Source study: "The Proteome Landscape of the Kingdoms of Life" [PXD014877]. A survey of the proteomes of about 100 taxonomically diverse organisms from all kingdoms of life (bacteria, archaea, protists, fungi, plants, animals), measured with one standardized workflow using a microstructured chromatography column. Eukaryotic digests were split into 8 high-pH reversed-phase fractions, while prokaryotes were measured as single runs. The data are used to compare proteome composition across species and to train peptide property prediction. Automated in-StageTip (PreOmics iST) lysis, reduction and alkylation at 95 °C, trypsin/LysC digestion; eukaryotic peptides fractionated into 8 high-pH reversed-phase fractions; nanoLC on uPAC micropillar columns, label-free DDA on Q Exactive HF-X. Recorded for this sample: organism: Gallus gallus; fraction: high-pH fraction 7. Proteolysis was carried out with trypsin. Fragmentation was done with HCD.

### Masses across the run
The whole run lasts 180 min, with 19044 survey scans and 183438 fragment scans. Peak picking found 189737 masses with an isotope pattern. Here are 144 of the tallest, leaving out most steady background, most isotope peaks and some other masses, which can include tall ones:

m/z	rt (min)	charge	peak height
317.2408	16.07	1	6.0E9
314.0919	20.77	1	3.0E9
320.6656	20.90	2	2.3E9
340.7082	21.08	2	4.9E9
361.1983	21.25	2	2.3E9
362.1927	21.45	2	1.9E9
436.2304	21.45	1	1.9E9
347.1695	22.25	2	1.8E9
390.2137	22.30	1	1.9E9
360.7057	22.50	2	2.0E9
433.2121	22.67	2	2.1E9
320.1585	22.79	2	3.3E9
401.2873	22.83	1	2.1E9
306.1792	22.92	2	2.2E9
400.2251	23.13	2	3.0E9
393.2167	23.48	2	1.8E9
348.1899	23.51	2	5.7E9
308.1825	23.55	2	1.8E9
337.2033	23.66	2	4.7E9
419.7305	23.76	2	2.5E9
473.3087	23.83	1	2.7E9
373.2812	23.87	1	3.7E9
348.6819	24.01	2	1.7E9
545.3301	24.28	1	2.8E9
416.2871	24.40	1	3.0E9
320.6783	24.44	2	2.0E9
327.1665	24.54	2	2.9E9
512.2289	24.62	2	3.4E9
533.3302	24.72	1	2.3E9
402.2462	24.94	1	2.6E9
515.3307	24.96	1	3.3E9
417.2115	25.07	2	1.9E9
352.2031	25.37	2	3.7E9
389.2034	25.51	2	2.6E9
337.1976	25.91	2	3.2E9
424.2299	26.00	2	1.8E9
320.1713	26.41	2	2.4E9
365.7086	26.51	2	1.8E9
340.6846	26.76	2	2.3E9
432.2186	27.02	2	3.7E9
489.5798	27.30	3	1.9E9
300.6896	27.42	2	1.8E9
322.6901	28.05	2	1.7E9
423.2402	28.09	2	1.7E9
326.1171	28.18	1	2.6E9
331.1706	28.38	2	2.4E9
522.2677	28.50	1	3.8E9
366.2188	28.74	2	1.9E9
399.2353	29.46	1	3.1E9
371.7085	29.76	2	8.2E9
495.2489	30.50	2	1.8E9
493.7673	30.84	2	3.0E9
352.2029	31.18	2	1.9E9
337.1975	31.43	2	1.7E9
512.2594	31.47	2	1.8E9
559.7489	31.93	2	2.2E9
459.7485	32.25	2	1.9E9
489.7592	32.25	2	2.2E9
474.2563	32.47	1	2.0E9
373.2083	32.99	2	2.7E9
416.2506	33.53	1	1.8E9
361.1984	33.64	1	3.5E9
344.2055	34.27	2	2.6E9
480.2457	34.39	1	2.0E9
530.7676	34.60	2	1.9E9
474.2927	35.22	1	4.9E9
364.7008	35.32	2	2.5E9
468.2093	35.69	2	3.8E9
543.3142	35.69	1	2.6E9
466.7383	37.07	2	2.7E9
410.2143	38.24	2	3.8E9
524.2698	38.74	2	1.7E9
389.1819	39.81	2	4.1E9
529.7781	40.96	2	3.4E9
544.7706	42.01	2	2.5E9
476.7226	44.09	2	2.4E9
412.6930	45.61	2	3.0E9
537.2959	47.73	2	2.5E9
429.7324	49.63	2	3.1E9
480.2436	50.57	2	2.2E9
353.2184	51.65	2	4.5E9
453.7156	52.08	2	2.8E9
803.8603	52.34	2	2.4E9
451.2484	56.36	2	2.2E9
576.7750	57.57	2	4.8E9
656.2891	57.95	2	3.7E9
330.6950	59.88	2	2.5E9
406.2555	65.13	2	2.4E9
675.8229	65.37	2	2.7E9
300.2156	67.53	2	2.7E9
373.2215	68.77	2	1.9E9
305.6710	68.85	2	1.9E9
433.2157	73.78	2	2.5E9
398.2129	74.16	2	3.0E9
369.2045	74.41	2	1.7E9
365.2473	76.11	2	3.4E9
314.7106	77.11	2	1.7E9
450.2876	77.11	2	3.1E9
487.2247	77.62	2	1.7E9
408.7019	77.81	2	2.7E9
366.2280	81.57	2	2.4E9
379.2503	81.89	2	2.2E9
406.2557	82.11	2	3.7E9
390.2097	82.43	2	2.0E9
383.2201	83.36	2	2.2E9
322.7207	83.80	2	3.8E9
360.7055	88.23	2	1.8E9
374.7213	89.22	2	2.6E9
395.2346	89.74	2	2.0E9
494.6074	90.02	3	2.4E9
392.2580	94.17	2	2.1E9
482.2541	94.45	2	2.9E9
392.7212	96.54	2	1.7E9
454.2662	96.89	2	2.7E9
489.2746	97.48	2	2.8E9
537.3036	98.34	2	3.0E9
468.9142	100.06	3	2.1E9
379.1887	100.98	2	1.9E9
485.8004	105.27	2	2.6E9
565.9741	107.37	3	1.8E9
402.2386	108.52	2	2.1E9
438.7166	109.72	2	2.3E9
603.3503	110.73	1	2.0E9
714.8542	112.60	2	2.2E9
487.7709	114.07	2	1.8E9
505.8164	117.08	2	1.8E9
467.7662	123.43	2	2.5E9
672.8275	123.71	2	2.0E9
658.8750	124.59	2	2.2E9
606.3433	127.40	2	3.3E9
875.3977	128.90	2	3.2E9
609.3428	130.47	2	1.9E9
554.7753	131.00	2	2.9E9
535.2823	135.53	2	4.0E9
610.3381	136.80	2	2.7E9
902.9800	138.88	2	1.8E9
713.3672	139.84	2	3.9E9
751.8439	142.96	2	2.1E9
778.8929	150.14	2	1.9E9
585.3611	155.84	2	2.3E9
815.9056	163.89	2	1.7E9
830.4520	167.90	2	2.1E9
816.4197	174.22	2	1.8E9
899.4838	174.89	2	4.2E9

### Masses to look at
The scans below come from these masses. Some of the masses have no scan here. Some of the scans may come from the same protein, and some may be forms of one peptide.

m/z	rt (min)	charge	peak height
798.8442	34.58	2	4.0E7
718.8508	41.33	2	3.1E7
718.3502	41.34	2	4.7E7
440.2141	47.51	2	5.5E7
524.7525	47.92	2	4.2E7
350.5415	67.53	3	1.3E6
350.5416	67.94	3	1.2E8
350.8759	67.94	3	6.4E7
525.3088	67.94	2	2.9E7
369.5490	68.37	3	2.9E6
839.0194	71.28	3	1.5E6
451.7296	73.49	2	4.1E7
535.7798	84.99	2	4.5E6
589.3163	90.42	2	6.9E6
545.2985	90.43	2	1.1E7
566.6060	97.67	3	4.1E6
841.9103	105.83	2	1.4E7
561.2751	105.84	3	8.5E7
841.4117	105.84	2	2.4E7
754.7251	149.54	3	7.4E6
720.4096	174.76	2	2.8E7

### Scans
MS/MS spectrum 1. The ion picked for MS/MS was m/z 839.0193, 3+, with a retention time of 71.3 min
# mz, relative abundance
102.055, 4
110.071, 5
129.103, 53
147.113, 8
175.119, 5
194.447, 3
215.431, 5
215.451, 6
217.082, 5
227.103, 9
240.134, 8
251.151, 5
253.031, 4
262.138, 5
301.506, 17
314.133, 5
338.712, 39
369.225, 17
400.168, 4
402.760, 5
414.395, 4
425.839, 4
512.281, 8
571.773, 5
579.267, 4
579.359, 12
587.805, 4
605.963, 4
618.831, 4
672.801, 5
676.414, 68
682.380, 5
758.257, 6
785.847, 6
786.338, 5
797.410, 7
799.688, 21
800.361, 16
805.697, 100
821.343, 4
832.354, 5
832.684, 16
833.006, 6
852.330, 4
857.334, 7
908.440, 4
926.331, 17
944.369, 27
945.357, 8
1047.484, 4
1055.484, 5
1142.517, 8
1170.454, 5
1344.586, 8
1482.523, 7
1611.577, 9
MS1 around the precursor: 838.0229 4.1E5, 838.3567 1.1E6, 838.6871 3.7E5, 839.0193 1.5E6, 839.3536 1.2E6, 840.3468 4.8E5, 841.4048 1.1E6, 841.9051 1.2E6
Fragment ions: 102.055 imm E | 110.071 imm H | 129.103 y1-18 | 147.113 y1 | 262.138 y2 | 314.133 int SPE | 512.281 y4 | 571.773 y10^2 | 672.801 y12^2 | 682.380 y6 | 758.257 b7 | 785.847 y14^2 | 797.410 y7 | 832.684 prec-18^3 | 833.006 prec-17^3 | 857.334 b8 | 908.440 y8-18 | 926.331 b9-18 | 944.369 b9 | 945.357 b18^2 | 1055.484 y9 | 1142.517 y10 | 1170.454 b11 | 1344.586 y12
Sequence: DDSTHDSVSPESDSEEDGIHIDK selected as M+1
ID confidence: 99%
Lower-ranked matches: nothing close

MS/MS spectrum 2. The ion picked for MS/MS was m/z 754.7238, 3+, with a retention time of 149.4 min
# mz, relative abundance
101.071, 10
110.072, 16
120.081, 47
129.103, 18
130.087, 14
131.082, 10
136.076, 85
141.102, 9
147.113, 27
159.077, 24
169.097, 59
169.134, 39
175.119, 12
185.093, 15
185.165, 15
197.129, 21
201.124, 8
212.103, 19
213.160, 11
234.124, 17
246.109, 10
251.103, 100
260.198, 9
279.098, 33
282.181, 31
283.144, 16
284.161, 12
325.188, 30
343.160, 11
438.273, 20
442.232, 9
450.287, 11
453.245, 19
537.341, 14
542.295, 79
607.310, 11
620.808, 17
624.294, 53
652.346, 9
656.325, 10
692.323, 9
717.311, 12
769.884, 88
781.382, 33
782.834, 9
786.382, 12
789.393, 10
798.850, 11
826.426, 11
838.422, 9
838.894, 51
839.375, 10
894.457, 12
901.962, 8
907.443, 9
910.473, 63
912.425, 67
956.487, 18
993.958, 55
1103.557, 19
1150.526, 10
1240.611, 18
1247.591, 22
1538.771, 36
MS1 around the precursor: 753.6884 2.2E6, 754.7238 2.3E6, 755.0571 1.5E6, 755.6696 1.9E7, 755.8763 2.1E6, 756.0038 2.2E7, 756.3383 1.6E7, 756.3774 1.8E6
Fragment ions: 101.071 imm Q | 120.081 imm F | 129.103 y1-18 | 130.087 y1-17 | 131.082 a2 | 147.113 y1 | 159.077 b2 | 246.109 b3 | 282.181 int PAI | 284.161 int SPV | 343.160 b4 | 442.232 b5 | 450.287 y3 | 652.346 y5 | 769.884 y13^2 | 781.382 y6 | 826.426 y14^2 | 894.457 y7 | 901.962 y16-17^2 | 910.473 y16^2 | 1538.771 y13
Sequence: SASPVPAIPANSFQLESDFRK selected as M+1
ID confidence: 99%
Lower-ranked matches: nothing close

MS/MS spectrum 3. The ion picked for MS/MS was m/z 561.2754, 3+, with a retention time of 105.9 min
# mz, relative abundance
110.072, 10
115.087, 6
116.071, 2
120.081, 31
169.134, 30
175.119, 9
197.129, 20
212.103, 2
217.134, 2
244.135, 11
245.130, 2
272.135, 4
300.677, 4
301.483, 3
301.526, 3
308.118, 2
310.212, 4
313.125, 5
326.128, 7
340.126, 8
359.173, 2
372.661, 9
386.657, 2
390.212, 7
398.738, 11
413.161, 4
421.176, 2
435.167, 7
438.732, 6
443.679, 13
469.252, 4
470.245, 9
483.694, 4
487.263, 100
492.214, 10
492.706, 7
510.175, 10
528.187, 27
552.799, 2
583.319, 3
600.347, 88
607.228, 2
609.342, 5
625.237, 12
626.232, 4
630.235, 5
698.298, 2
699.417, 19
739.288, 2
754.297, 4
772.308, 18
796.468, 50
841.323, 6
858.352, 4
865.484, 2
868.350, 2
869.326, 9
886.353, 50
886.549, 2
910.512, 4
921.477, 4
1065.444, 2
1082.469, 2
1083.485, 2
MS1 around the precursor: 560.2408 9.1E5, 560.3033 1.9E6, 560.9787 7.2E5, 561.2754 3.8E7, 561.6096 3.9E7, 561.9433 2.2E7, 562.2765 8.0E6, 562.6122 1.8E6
Fragment ions: 110.072 imm H | 120.081 imm F | 169.134 int PV-28 | 175.119 y1 | 197.129 int PV | 212.103 int NP | 217.134 int PF-28 | 244.135 y4^2 | 245.130 int PF | 272.135 y2-17 | 300.677 y5^2 | 308.118 b3-18 | 310.212 int PVL | 313.125 b6^2 | 326.128 b3 | 340.126 int HSD | 359.173 int PFN | 386.657 b7^2 | 390.212 y3 | 398.738 y7^2 | 413.161 b4 | 435.167 b8-17^2 | 443.679 b8^2 | 469.252 y4-18 | 483.694 b9-17^2 | 487.263 y4 | 510.175 b5-18 | 528.187 b5 | 583.319 y5-17 | 600.347 y5 | 607.228 b6-18 | 625.237 b6 | 699.417 y6 | 754.297 b7-18 | 772.308 b7 | 796.468 y7 | 858.352 a8 | 868.350 b8-18 | 869.326 b8-17 | 886.353 b8 | 910.512 y8 | 1065.444 b10-17 | 1082.469 b10
Sequence: GMHSDPFNPVLPTNR
ID confidence: 99%
Lower-ranked matches: nothing close

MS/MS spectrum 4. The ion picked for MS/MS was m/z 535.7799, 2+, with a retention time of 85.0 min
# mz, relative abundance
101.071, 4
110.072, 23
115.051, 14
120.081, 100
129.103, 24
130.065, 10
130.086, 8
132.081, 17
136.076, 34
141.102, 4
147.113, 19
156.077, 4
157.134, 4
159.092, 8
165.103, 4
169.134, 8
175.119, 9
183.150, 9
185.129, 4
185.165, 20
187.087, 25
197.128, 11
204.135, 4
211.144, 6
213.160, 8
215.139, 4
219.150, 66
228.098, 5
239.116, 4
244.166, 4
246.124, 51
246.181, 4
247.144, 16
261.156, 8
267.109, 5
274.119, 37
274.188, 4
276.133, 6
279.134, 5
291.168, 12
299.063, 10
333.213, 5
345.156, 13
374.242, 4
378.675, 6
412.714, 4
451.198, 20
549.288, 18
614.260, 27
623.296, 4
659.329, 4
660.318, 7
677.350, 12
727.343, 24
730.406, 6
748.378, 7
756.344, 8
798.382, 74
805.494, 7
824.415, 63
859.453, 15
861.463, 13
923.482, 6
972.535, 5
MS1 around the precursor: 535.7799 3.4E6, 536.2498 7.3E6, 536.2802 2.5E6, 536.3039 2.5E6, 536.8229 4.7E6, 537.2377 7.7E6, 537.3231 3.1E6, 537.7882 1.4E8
Fragment ions: 101.071 imm Q | 120.081 imm F | 129.103 y1-18 | 130.086 y1-17 | 147.113 y1 | 219.150 a2 | 246.181 y2 | 247.144 b2 | 333.213 y3 | 412.714 y7^2 | 549.288 y5 | 660.318 y6-17 | 677.350 y6 | 824.415 y7 | 923.482 y8
Sequence: FVFQSESVK
ID confidence: 99%
Lower-ranked matches: nothing close

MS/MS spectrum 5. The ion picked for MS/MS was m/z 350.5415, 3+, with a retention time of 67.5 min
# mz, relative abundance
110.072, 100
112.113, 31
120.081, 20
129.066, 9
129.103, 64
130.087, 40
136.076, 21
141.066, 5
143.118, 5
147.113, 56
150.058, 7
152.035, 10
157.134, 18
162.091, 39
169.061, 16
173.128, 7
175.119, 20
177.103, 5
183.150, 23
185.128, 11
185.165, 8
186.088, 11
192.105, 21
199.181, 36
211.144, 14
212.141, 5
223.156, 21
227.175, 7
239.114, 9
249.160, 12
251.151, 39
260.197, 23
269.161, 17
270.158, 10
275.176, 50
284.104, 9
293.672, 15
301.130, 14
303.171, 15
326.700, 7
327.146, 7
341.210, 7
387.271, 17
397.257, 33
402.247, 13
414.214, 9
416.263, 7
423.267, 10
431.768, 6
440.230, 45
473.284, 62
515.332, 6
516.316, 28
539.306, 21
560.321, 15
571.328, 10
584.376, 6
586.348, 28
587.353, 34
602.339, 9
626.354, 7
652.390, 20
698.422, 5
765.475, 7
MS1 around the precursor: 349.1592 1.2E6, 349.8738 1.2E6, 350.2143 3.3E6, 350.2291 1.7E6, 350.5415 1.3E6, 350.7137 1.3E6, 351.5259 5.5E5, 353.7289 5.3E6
Fragment ions: 110.072 imm H | 129.103 y1-18 | 130.087 y1-17 | 147.113 y1 | 260.197 y2 | 584.376 y5 | 698.422 y6
Sequence: LTHNPLNLK
ID confidence: 95%
Lower-ranked matches: nothing close
Further peaks fit a co-eluting peptide: GQPLLHINR (3+), giving 175.119 y1 | 186.088 b2 | 402.247 y3 | 539.306 y4 | 652.390 y5 | 765.475 y6

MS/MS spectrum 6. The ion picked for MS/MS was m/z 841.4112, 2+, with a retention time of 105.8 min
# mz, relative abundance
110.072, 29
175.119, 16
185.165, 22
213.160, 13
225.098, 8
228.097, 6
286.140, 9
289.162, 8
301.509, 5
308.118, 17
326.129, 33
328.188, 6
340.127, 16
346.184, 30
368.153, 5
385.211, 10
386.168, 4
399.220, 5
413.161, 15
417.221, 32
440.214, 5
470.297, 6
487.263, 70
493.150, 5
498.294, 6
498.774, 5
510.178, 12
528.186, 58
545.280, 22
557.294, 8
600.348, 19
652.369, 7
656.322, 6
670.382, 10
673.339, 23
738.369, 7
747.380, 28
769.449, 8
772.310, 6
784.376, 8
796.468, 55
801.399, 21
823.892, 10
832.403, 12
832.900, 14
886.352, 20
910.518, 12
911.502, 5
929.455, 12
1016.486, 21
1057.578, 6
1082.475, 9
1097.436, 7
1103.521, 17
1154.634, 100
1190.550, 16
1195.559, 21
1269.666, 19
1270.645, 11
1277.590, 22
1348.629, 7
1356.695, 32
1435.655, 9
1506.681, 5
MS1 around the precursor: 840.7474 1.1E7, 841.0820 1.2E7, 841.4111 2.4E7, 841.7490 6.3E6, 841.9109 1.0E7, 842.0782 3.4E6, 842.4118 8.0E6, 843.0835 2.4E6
The same neutral mass as scan 3, at another charge and at about the same time. Shared peaks include scan 3's b7, b8, b10, y1, y4, y5, y7 and y8.
Fragment ions: 110.072 imm H | 175.119 y1 | 185.165 int VL-28 | 213.160 int VL | 225.098 int HS | 289.162 y2 | 308.118 b3-18 | 326.129 b3 | 340.127 int HSD | 413.161 b4 | 487.263 y4 | 510.178 b5-18 | 528.186 b5 | 600.348 y5 | 738.369 y13-18^2 | 747.380 y13^2 | 772.310 b7 | 796.468 y7 | 832.403 prec-18^2 | 832.900 prec-17^2 | 886.352 b8 | 910.518 y8 | 1057.578 y9 | 1082.475 b10 | 1154.634 y10 | 1195.559 b11 | 1269.666 y11 | 1356.695 y12
Sequence: GMHSDPFNPVLPTNR
ID confidence: 99%
Lower-ranked matches: nothing close

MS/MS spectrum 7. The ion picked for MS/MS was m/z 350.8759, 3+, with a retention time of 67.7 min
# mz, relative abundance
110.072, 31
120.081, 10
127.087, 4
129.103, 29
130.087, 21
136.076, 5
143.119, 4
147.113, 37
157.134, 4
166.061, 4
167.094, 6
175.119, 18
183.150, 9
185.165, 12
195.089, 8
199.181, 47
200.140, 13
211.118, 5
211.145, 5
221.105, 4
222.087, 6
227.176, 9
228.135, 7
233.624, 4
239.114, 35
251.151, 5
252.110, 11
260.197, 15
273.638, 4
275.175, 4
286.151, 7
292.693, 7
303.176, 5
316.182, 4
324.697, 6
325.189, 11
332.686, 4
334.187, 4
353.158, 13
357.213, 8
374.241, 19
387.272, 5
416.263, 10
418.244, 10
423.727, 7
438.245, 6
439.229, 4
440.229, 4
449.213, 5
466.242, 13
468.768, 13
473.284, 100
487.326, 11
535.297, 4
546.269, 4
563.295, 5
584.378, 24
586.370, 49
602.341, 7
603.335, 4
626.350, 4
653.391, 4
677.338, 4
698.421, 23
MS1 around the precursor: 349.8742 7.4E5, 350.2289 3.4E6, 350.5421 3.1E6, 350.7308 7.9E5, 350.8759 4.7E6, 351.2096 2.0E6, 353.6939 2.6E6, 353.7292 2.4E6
Fragment ions: 110.072 imm H | 129.103 y1-18 | 130.087 y1-17 | 147.113 y1 | 233.624 b4^2 | 260.197 y2 | 273.638 b5-17^2 | 292.693 y5^2 | 325.189 int NPL | 334.187 b3-18 | 353.158 int THN | 357.213 y3-17 | 374.241 y3 | 418.244 y7^2 | 438.245 a4 | 439.229 int NPLN | 449.213 b4-17 | 466.242 b4 | 468.768 y8^2 | 487.326 y4 | 535.297 a5 | 546.269 b5-17 | 563.295 b5 | 584.378 y5 | 698.421 y6
Sequence: LTHNPLNLK selected as M+1
ID confidence: 99%
Lower-ranked matches: nothing close

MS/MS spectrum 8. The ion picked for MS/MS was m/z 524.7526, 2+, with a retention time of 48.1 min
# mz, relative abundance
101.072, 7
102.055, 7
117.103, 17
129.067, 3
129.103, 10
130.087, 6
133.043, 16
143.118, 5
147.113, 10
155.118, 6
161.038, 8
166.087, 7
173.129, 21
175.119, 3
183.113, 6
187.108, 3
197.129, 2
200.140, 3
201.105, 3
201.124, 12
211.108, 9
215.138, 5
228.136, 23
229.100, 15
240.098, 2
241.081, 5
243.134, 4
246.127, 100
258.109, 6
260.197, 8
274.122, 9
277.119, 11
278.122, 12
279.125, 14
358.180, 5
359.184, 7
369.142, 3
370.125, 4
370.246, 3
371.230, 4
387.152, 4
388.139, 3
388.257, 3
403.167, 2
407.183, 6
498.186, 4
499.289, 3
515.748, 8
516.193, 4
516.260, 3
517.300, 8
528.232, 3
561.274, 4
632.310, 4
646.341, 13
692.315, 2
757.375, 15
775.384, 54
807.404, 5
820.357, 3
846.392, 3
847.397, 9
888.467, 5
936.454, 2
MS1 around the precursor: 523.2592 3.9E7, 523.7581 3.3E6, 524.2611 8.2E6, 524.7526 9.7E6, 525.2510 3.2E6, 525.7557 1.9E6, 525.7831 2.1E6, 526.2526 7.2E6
Fragment ions: 101.072 imm Q | 102.055 imm E | 129.103 y1-18 | 130.087 y1-17 | 133.043 a1 | 147.113 y1 | 215.138 int IE-28 | 240.098 int EQ-18 | 243.134 int IE | 246.127 a2 | 258.109 int EQ | 260.197 y2 | 274.122 b2 | 369.142 int EEQ-18 | 370.125 int EEE-18 | 370.246 y3-18 | 371.230 y3-17 | 387.152 int EEQ | 388.139 int EEE | 388.257 y3 | 403.167 b3 | 499.289 y4-18 | 515.748 prec-18^2 | 516.193 int EEEQ | 517.300 y4 | 646.341 y5 | 757.375 y6-18 | 775.384 y6 | 888.467 y7
Sequence: C(+57.02)IEEEQLK
ID confidence: 99%
Lower-ranked matches: nothing close

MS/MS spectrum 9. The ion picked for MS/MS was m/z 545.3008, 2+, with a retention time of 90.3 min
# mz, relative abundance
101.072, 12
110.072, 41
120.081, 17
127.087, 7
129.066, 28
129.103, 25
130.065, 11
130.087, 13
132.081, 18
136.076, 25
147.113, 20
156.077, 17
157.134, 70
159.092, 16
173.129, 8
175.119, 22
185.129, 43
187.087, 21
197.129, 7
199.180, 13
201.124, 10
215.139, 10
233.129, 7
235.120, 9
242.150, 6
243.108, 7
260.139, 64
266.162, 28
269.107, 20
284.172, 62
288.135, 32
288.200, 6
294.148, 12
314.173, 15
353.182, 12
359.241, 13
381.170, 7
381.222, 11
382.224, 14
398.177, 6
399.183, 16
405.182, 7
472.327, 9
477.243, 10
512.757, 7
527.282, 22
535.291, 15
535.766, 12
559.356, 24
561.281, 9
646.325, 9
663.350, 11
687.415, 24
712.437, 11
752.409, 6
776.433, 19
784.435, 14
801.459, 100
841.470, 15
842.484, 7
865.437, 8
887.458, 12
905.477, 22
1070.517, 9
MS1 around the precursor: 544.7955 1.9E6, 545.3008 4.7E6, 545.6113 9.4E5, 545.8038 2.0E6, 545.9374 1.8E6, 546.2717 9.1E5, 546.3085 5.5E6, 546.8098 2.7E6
Fragment ions: 101.072 imm Q | 129.103 y1-18 | 130.087 y1-17 | 147.113 y1 | 157.134 a2 | 185.129 b2 | 294.148 y2 | 314.173 b3 | 405.182 y3-17 | 535.291 y4 | 646.325 y5-17 | 663.350 y5 | 712.437 y6-64 | 776.433 y6 | 887.458 y7-18 | 905.477 y7
Sequence: ALELQLQM(+15.99)K
ID confidence: 95%
Lower-ranked matches: nothing close

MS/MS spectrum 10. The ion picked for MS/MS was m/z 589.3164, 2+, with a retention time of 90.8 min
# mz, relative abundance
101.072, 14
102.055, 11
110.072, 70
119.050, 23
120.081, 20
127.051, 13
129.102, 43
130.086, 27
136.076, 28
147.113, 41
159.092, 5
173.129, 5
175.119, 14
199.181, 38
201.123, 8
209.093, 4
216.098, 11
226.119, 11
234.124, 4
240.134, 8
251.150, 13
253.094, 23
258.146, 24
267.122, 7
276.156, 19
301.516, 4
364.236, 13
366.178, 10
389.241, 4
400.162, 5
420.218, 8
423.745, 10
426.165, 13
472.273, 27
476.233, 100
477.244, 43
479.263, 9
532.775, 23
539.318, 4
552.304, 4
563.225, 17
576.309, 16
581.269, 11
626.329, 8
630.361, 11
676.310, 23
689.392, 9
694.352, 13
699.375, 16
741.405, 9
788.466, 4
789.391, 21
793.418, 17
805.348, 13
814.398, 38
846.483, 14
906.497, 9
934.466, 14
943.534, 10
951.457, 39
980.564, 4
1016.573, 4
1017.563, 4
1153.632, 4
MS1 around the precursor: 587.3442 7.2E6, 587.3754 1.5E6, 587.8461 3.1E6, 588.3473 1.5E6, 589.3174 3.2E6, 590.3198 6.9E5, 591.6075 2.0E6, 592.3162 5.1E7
Fragment ions: 102.055 imm E | 110.072 imm H | 120.081 imm F | 129.102 y1-18 | 130.086 y1-17 | 136.076 imm Y | 147.113 y1 | 199.181 a2 | 240.134 b4^2 | 251.150 int LH | 253.094 int HD | 258.146 y2-18 | 276.156 y2 | 364.236 b3 | 366.178 int LHD | 389.241 y3 | 400.162 int HDF | 426.165 int DFY | 476.233 y7^2 | 479.263 b4 | 532.775 y8^2 | 552.304 y4 | 563.225 int HDFY | 626.329 b5 | 699.375 y5 | 789.391 b6 | 814.398 y6 | 951.457 y7
Sequence: ILHDFYIEK
ID confidence: 99%
Lower-ranked matches: nothing close

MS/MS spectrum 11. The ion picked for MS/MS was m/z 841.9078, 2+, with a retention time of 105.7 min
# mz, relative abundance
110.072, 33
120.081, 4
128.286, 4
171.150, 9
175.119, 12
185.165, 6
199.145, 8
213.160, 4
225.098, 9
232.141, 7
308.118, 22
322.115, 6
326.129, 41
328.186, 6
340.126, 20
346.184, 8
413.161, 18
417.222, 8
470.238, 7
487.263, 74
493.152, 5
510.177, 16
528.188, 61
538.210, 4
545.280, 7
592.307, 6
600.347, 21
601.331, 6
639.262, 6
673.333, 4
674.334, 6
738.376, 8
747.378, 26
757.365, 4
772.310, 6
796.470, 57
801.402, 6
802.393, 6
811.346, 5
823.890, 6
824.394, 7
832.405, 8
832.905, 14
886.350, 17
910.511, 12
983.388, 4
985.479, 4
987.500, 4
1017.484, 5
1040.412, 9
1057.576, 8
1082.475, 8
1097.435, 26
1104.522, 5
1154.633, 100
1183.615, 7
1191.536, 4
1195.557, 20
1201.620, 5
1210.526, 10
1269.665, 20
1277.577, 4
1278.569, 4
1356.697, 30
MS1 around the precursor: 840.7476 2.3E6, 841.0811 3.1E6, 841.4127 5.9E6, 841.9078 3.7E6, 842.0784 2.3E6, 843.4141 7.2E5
Fragment ions: 110.072 imm H | 120.081 imm F | 175.119 y1 | 185.165 int VL-28 | 213.160 int VL | 225.098 int HS | 308.118 b3-18 | 322.115 int HSD-18 | 326.129 b3 | 340.126 int HSD | 413.161 b4 | 470.238 y4-17 | 487.263 y4 | 510.177 b5-18 | 528.188 b5 | 600.347 y5 | 738.376 y13-18^2 | 747.378 y13^2 | 772.310 b7 | 796.470 y7 | 832.405 prec-18^2 | 832.905 prec-17^2 | 886.350 b8 | 910.511 y8 | 1057.576 y9 | 1082.475 b10 | 1154.633 y10 | 1195.557 b11 | 1269.665 y11 | 1356.697 y12
Sequence: GMHSDPFNPVLPTNR selected as M+1
ID confidence: 99%
Lower-ranked matches: nothing close

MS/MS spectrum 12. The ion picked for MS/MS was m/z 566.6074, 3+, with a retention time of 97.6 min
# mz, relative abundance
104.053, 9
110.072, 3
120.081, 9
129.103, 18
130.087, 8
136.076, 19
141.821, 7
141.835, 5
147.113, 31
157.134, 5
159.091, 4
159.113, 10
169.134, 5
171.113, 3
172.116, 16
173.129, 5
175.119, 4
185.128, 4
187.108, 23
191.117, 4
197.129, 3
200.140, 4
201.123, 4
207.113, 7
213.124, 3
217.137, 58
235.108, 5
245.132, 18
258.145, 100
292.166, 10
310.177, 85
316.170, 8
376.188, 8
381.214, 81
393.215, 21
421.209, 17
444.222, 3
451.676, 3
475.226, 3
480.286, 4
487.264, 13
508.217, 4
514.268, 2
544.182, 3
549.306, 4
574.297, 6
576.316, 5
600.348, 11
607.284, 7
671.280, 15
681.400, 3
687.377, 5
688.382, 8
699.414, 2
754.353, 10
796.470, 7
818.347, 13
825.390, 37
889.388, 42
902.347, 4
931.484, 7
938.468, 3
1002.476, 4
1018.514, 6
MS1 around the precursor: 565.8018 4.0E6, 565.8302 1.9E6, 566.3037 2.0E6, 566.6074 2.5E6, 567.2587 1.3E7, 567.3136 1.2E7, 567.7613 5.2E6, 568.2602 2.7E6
Compared with scan 6, this peptide measures about 15.99 Da heavier. Shared peaks include that scan's y1, y4, y5 and y7. Moved by the same mass: that scan's b5 to 544.182, b8 to 902.347.
Fragment ions: 104.053 imm M | 110.072 imm H | 120.081 imm F | 175.119 y1 | 292.166 y5-17^2 | 451.676 b8^2 | 487.264 y4 | 544.182 b5 | 600.348 y5 | 681.400 y6-18 | 699.414 y6 | 796.470 y7 | 902.347 b8
Sequence: GM(+15.99)HSDPFNPVLPTNR
ID confidence: 90%
Lower-ranked matches: nothing close

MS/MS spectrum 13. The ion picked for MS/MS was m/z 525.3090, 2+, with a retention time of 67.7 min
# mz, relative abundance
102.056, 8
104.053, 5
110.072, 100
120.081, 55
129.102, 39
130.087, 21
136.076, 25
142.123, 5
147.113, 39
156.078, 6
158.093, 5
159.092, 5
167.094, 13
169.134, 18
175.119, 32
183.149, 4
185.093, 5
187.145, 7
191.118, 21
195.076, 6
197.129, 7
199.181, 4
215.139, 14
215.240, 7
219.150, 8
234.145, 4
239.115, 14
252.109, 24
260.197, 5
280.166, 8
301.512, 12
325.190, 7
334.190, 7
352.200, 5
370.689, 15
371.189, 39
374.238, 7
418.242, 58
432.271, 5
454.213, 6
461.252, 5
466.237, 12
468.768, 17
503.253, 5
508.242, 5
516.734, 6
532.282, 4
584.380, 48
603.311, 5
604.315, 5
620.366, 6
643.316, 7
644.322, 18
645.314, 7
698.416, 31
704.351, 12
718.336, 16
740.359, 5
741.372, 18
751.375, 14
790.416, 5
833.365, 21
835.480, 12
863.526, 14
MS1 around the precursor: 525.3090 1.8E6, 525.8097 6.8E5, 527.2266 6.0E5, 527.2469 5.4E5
Same neutral mass as scan 5, in a different charge state and at about the same time. Shared peaks include that scan's y1, y2, y5 and y6.
Fragment ions: 110.072 imm H | 129.102 y1-18 | 130.087 y1-17 | 147.113 y1 | 187.145 a2 | 197.129 b2-18 | 215.139 b2 | 239.115 int TH | 252.109 int HN | 260.197 y2 | 325.190 int NPL | 334.190 b3-18 | 352.200 b3 | 374.238 y3 | 418.242 y7^2 | 466.237 b4 | 468.768 y8^2 | 584.380 y5 | 698.416 y6 | 790.416 b7 | 835.480 y7
Sequence: LTHNPLNLK
ID confidence: 99%
Lower-ranked matches: nothing close

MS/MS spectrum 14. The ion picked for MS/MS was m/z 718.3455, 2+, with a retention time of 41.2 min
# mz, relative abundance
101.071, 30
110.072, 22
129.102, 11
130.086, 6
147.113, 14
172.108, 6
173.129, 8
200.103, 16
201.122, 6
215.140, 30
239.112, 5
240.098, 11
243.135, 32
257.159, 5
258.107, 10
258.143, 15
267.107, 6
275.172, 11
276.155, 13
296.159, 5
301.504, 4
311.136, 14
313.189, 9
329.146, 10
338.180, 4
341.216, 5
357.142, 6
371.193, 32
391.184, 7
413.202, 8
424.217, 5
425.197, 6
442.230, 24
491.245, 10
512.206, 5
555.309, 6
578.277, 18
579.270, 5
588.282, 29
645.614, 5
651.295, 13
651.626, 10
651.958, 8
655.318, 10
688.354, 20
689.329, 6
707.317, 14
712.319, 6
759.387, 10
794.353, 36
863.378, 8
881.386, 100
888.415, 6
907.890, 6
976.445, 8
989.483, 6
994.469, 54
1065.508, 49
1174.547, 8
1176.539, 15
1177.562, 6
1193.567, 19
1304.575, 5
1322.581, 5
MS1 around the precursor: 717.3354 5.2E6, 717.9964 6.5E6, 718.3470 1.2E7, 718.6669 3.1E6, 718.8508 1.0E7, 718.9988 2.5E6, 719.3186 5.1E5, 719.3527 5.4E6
Fragment ions: 101.071 imm Q | 129.102 y1-18 | 130.086 y1-17 | 147.113 y1 | 172.108 int QA-28 | 200.103 int QA | 215.140 a2 | 240.098 int EQ-18 | 243.135 b2 | 257.159 y2-18 | 258.107 int EQ | 258.143 y2-17 | 275.172 y2 | 311.136 int EQA-18 | 313.189 int QAL | 329.146 int EQA | 371.193 b3 | 424.217 b4-18 | 442.230 b4 | 491.245 y4 | 555.309 b5 | 578.277 y5 | 588.282 y11-18^2 | 707.317 y6 | 794.353 y7 | 863.378 y8-18 | 881.386 y8 | 994.469 y9 | 1065.508 y10 | 1176.539 y11-17 | 1193.567 y11
Sequence: IEQALSSESSEQK
ID confidence: 90%
Lower-ranked matches: nothing close
Further peaks fit a co-eluting peptide: VTHESSAHEGQTEAPSIDEK (3+), giving 201.122 b2 | 276.155 y2 | 391.184 y3 | 688.354 y6 | 759.387 y7 | 989.483 y9

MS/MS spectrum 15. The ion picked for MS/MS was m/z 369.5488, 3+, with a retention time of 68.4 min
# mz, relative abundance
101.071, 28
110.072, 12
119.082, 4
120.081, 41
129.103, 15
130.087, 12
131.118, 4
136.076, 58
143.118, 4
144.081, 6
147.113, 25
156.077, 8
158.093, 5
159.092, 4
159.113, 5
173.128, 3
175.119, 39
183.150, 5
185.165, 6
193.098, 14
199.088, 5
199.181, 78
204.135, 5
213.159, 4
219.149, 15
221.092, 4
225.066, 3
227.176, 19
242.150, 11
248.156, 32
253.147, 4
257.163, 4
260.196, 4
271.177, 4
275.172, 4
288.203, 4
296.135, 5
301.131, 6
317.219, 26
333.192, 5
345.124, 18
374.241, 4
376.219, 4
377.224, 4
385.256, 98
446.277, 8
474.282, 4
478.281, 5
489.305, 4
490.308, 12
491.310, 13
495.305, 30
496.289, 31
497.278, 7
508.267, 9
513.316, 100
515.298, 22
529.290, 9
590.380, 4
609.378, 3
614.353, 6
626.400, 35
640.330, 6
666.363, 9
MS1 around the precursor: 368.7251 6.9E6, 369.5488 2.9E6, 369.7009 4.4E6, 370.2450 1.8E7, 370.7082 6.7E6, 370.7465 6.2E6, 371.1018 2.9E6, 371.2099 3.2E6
Fragment ions: 110.072 imm H | 129.103 y1-18 | 130.087 y1-17 | 147.113 y1 | 260.196 y2 | 374.241 y3 | 497.278 y8^2
Sequence: LTH(+57.02)NPLNLK
ID confidence: 35%
Lower-ranked matches: LVSNRVSFGK [15%]; none of these [50%]

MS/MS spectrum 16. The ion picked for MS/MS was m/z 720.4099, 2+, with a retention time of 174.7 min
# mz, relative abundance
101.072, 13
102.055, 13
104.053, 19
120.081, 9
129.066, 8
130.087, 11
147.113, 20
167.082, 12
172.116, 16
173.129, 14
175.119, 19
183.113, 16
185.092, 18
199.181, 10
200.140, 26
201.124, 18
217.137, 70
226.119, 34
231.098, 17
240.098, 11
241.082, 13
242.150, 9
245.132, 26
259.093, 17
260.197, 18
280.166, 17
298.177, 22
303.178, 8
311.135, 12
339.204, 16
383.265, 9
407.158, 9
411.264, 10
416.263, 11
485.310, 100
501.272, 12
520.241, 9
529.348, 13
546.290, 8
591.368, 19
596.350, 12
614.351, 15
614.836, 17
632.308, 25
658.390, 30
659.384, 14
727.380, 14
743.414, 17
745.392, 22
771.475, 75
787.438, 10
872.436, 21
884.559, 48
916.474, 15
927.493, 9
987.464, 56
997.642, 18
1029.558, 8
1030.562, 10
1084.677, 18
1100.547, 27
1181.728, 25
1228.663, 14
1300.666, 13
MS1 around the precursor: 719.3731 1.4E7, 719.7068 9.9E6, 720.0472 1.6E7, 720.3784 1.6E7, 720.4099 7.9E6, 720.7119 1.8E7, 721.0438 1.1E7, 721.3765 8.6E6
Fragment ions: 101.072 imm Q | 102.055 a1 | 175.119 y1 | 231.098 a2 | 241.082 b2-18 | 259.093 b2 | 280.166 int PSL-18 | 298.177 int PSL | 303.178 y2 | 411.264 int PSLI | 416.263 y3 | 529.348 y4 | 591.368 y10^2 | 658.390 y5 | 771.475 y6 | 884.559 y7 | 997.642 y8 | 1084.677 y9 | 1181.728 y10
Sequence: EEPSLILEILQR
ID confidence: 99%
Lower-ranked matches: nothing close
Further peaks fit a co-eluting peptide: EQALQVAMQQLEQLELER (3+), giving 546.290 y4 | 787.438 y6 | 916.474 y7 | 1029.558 y8

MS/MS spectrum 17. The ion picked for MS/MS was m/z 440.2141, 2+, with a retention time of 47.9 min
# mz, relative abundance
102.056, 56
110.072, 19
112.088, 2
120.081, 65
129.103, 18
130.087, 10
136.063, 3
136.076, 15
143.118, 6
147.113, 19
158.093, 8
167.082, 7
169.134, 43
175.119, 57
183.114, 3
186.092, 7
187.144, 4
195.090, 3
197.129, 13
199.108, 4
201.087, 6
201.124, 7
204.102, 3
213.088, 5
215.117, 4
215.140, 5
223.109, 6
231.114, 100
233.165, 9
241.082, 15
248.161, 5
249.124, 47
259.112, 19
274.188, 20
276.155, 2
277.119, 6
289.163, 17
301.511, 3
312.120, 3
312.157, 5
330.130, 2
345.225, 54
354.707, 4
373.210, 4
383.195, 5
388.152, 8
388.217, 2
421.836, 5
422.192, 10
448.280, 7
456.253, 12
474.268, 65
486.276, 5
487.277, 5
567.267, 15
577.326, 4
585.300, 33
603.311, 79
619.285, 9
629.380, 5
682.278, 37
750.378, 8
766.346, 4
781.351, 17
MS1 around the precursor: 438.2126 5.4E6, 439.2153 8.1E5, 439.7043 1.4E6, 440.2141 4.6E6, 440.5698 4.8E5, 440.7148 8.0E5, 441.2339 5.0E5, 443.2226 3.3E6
Fragment ions: 102.056 a1 | 112.088 imm R-17 | 120.081 imm F | 158.093 y1-17 | 175.119 y1 | 201.087 int EA | 249.124 a2 | 274.188 y2 | 277.119 b2 | 312.120 int EEA-18 | 330.130 int EEA | 345.225 y3 | 388.152 b3-18 | 456.253 y4-18 | 474.268 y4 | 585.300 y5-18 | 603.311 y5 | 750.378 y6
Sequence: EFEEAVR
ID confidence: 99%
Lower-ranked matches: nothing close

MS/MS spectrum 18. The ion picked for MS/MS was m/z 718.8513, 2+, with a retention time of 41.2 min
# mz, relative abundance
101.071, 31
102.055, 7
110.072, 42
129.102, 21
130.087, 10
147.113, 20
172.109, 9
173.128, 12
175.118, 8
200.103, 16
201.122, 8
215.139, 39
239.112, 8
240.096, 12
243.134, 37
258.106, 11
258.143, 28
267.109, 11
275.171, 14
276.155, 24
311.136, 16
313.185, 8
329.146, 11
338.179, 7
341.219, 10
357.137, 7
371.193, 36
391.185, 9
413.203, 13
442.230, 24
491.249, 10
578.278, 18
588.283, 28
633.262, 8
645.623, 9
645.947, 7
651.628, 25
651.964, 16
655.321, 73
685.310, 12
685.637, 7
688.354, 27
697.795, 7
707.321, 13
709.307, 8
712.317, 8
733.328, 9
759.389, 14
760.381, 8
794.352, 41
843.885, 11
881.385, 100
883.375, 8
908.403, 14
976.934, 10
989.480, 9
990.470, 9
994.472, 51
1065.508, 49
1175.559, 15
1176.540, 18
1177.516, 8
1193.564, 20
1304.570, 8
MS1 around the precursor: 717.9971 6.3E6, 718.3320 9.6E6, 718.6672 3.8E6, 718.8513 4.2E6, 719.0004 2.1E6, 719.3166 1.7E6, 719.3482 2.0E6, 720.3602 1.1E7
Fragment ions: 101.071 imm Q | 102.055 imm E | 129.102 y1-18 | 130.087 y1-17 | 147.113 y1 | 172.109 int QA-28 | 173.128 int LS-28 | 200.103 int QA | 201.122 int LS | 215.139 a2 | 240.096 int EQ-18 | 243.134 b2 | 258.106 int EQ | 258.143 y2-17 | 275.171 y2 | 311.136 int EQA-18 | 313.185 int QAL | 329.146 int EQA | 371.193 b3 | 442.230 b4 | 491.249 y4 | 578.278 y5 | 588.283 y11-18^2 | 707.321 y6 | 794.352 y7 | 881.385 y8 | 994.472 y9 | 1065.508 y10 | 1175.559 y11-18 | 1176.540 y11-17 | 1193.564 y11
Sequence: IEQALSSESSEQK selected as M+1
ID confidence: 99%
Lower-ranked matches: nothing close

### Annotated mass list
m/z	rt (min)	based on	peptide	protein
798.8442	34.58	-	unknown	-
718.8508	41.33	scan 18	IEQALSSESSEQK selected as M+1	RPAP3
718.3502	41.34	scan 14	IEQALSSESSEQK	RPAP3
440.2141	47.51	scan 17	EFEEAVR	RPAP3
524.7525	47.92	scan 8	C(+57.02)IEEEQLK	RPAP3
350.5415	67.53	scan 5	LTHNPLNLK	RPAP3
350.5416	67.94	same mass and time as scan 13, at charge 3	LTHNPLNLK	RPAP3
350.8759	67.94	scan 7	LTHNPLNLK selected as M+1	RPAP3
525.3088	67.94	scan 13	LTHNPLNLK	RPAP3
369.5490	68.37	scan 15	LTH(+57.02)NPLNLK (only a guess)	RPAP3, if the peptide is right
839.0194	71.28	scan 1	DDSTHDSVSPESDSEEDGIHIDK selected as M+1	RPAP3
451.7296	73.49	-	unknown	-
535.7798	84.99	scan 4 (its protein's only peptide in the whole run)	FVFQSESVK	RanBD1 domain-containing protein (A0A8V0YW94) (rests on one peptide)
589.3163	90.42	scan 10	ILHDFYIEK	RPAP3
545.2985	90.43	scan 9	ALELQLQM(+15.99)K	RPAP3
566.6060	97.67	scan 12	GM(+15.99)HSDPFNPVLPTNR	RPAP3
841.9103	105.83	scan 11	GMHSDPFNPVLPTNR selected as M+1	RPAP3
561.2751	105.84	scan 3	GMHSDPFNPVLPTNR	RPAP3
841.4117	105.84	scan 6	GMHSDPFNPVLPTNR	RPAP3
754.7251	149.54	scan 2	SASPVPAIPANSFQLESDFRK selected as M+1	RPAP3
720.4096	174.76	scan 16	EEPSLILEILQR	RPAP3

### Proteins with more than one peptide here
- Scans 1, 2, 3, 5, 6, 7, 8, 9, 10, 11, 12, 13, 14, 16, 17 and 18: 10 peptides of RNA polymerase II-associated protein 3 (RPAP3, Q5ZKQ3). These scans cover residues 7-15, 108-130, 159-173, 244-263, 273-280, 425-433, 536-556 and 595-615 of its 665 residues. Scan 15 may belong here too.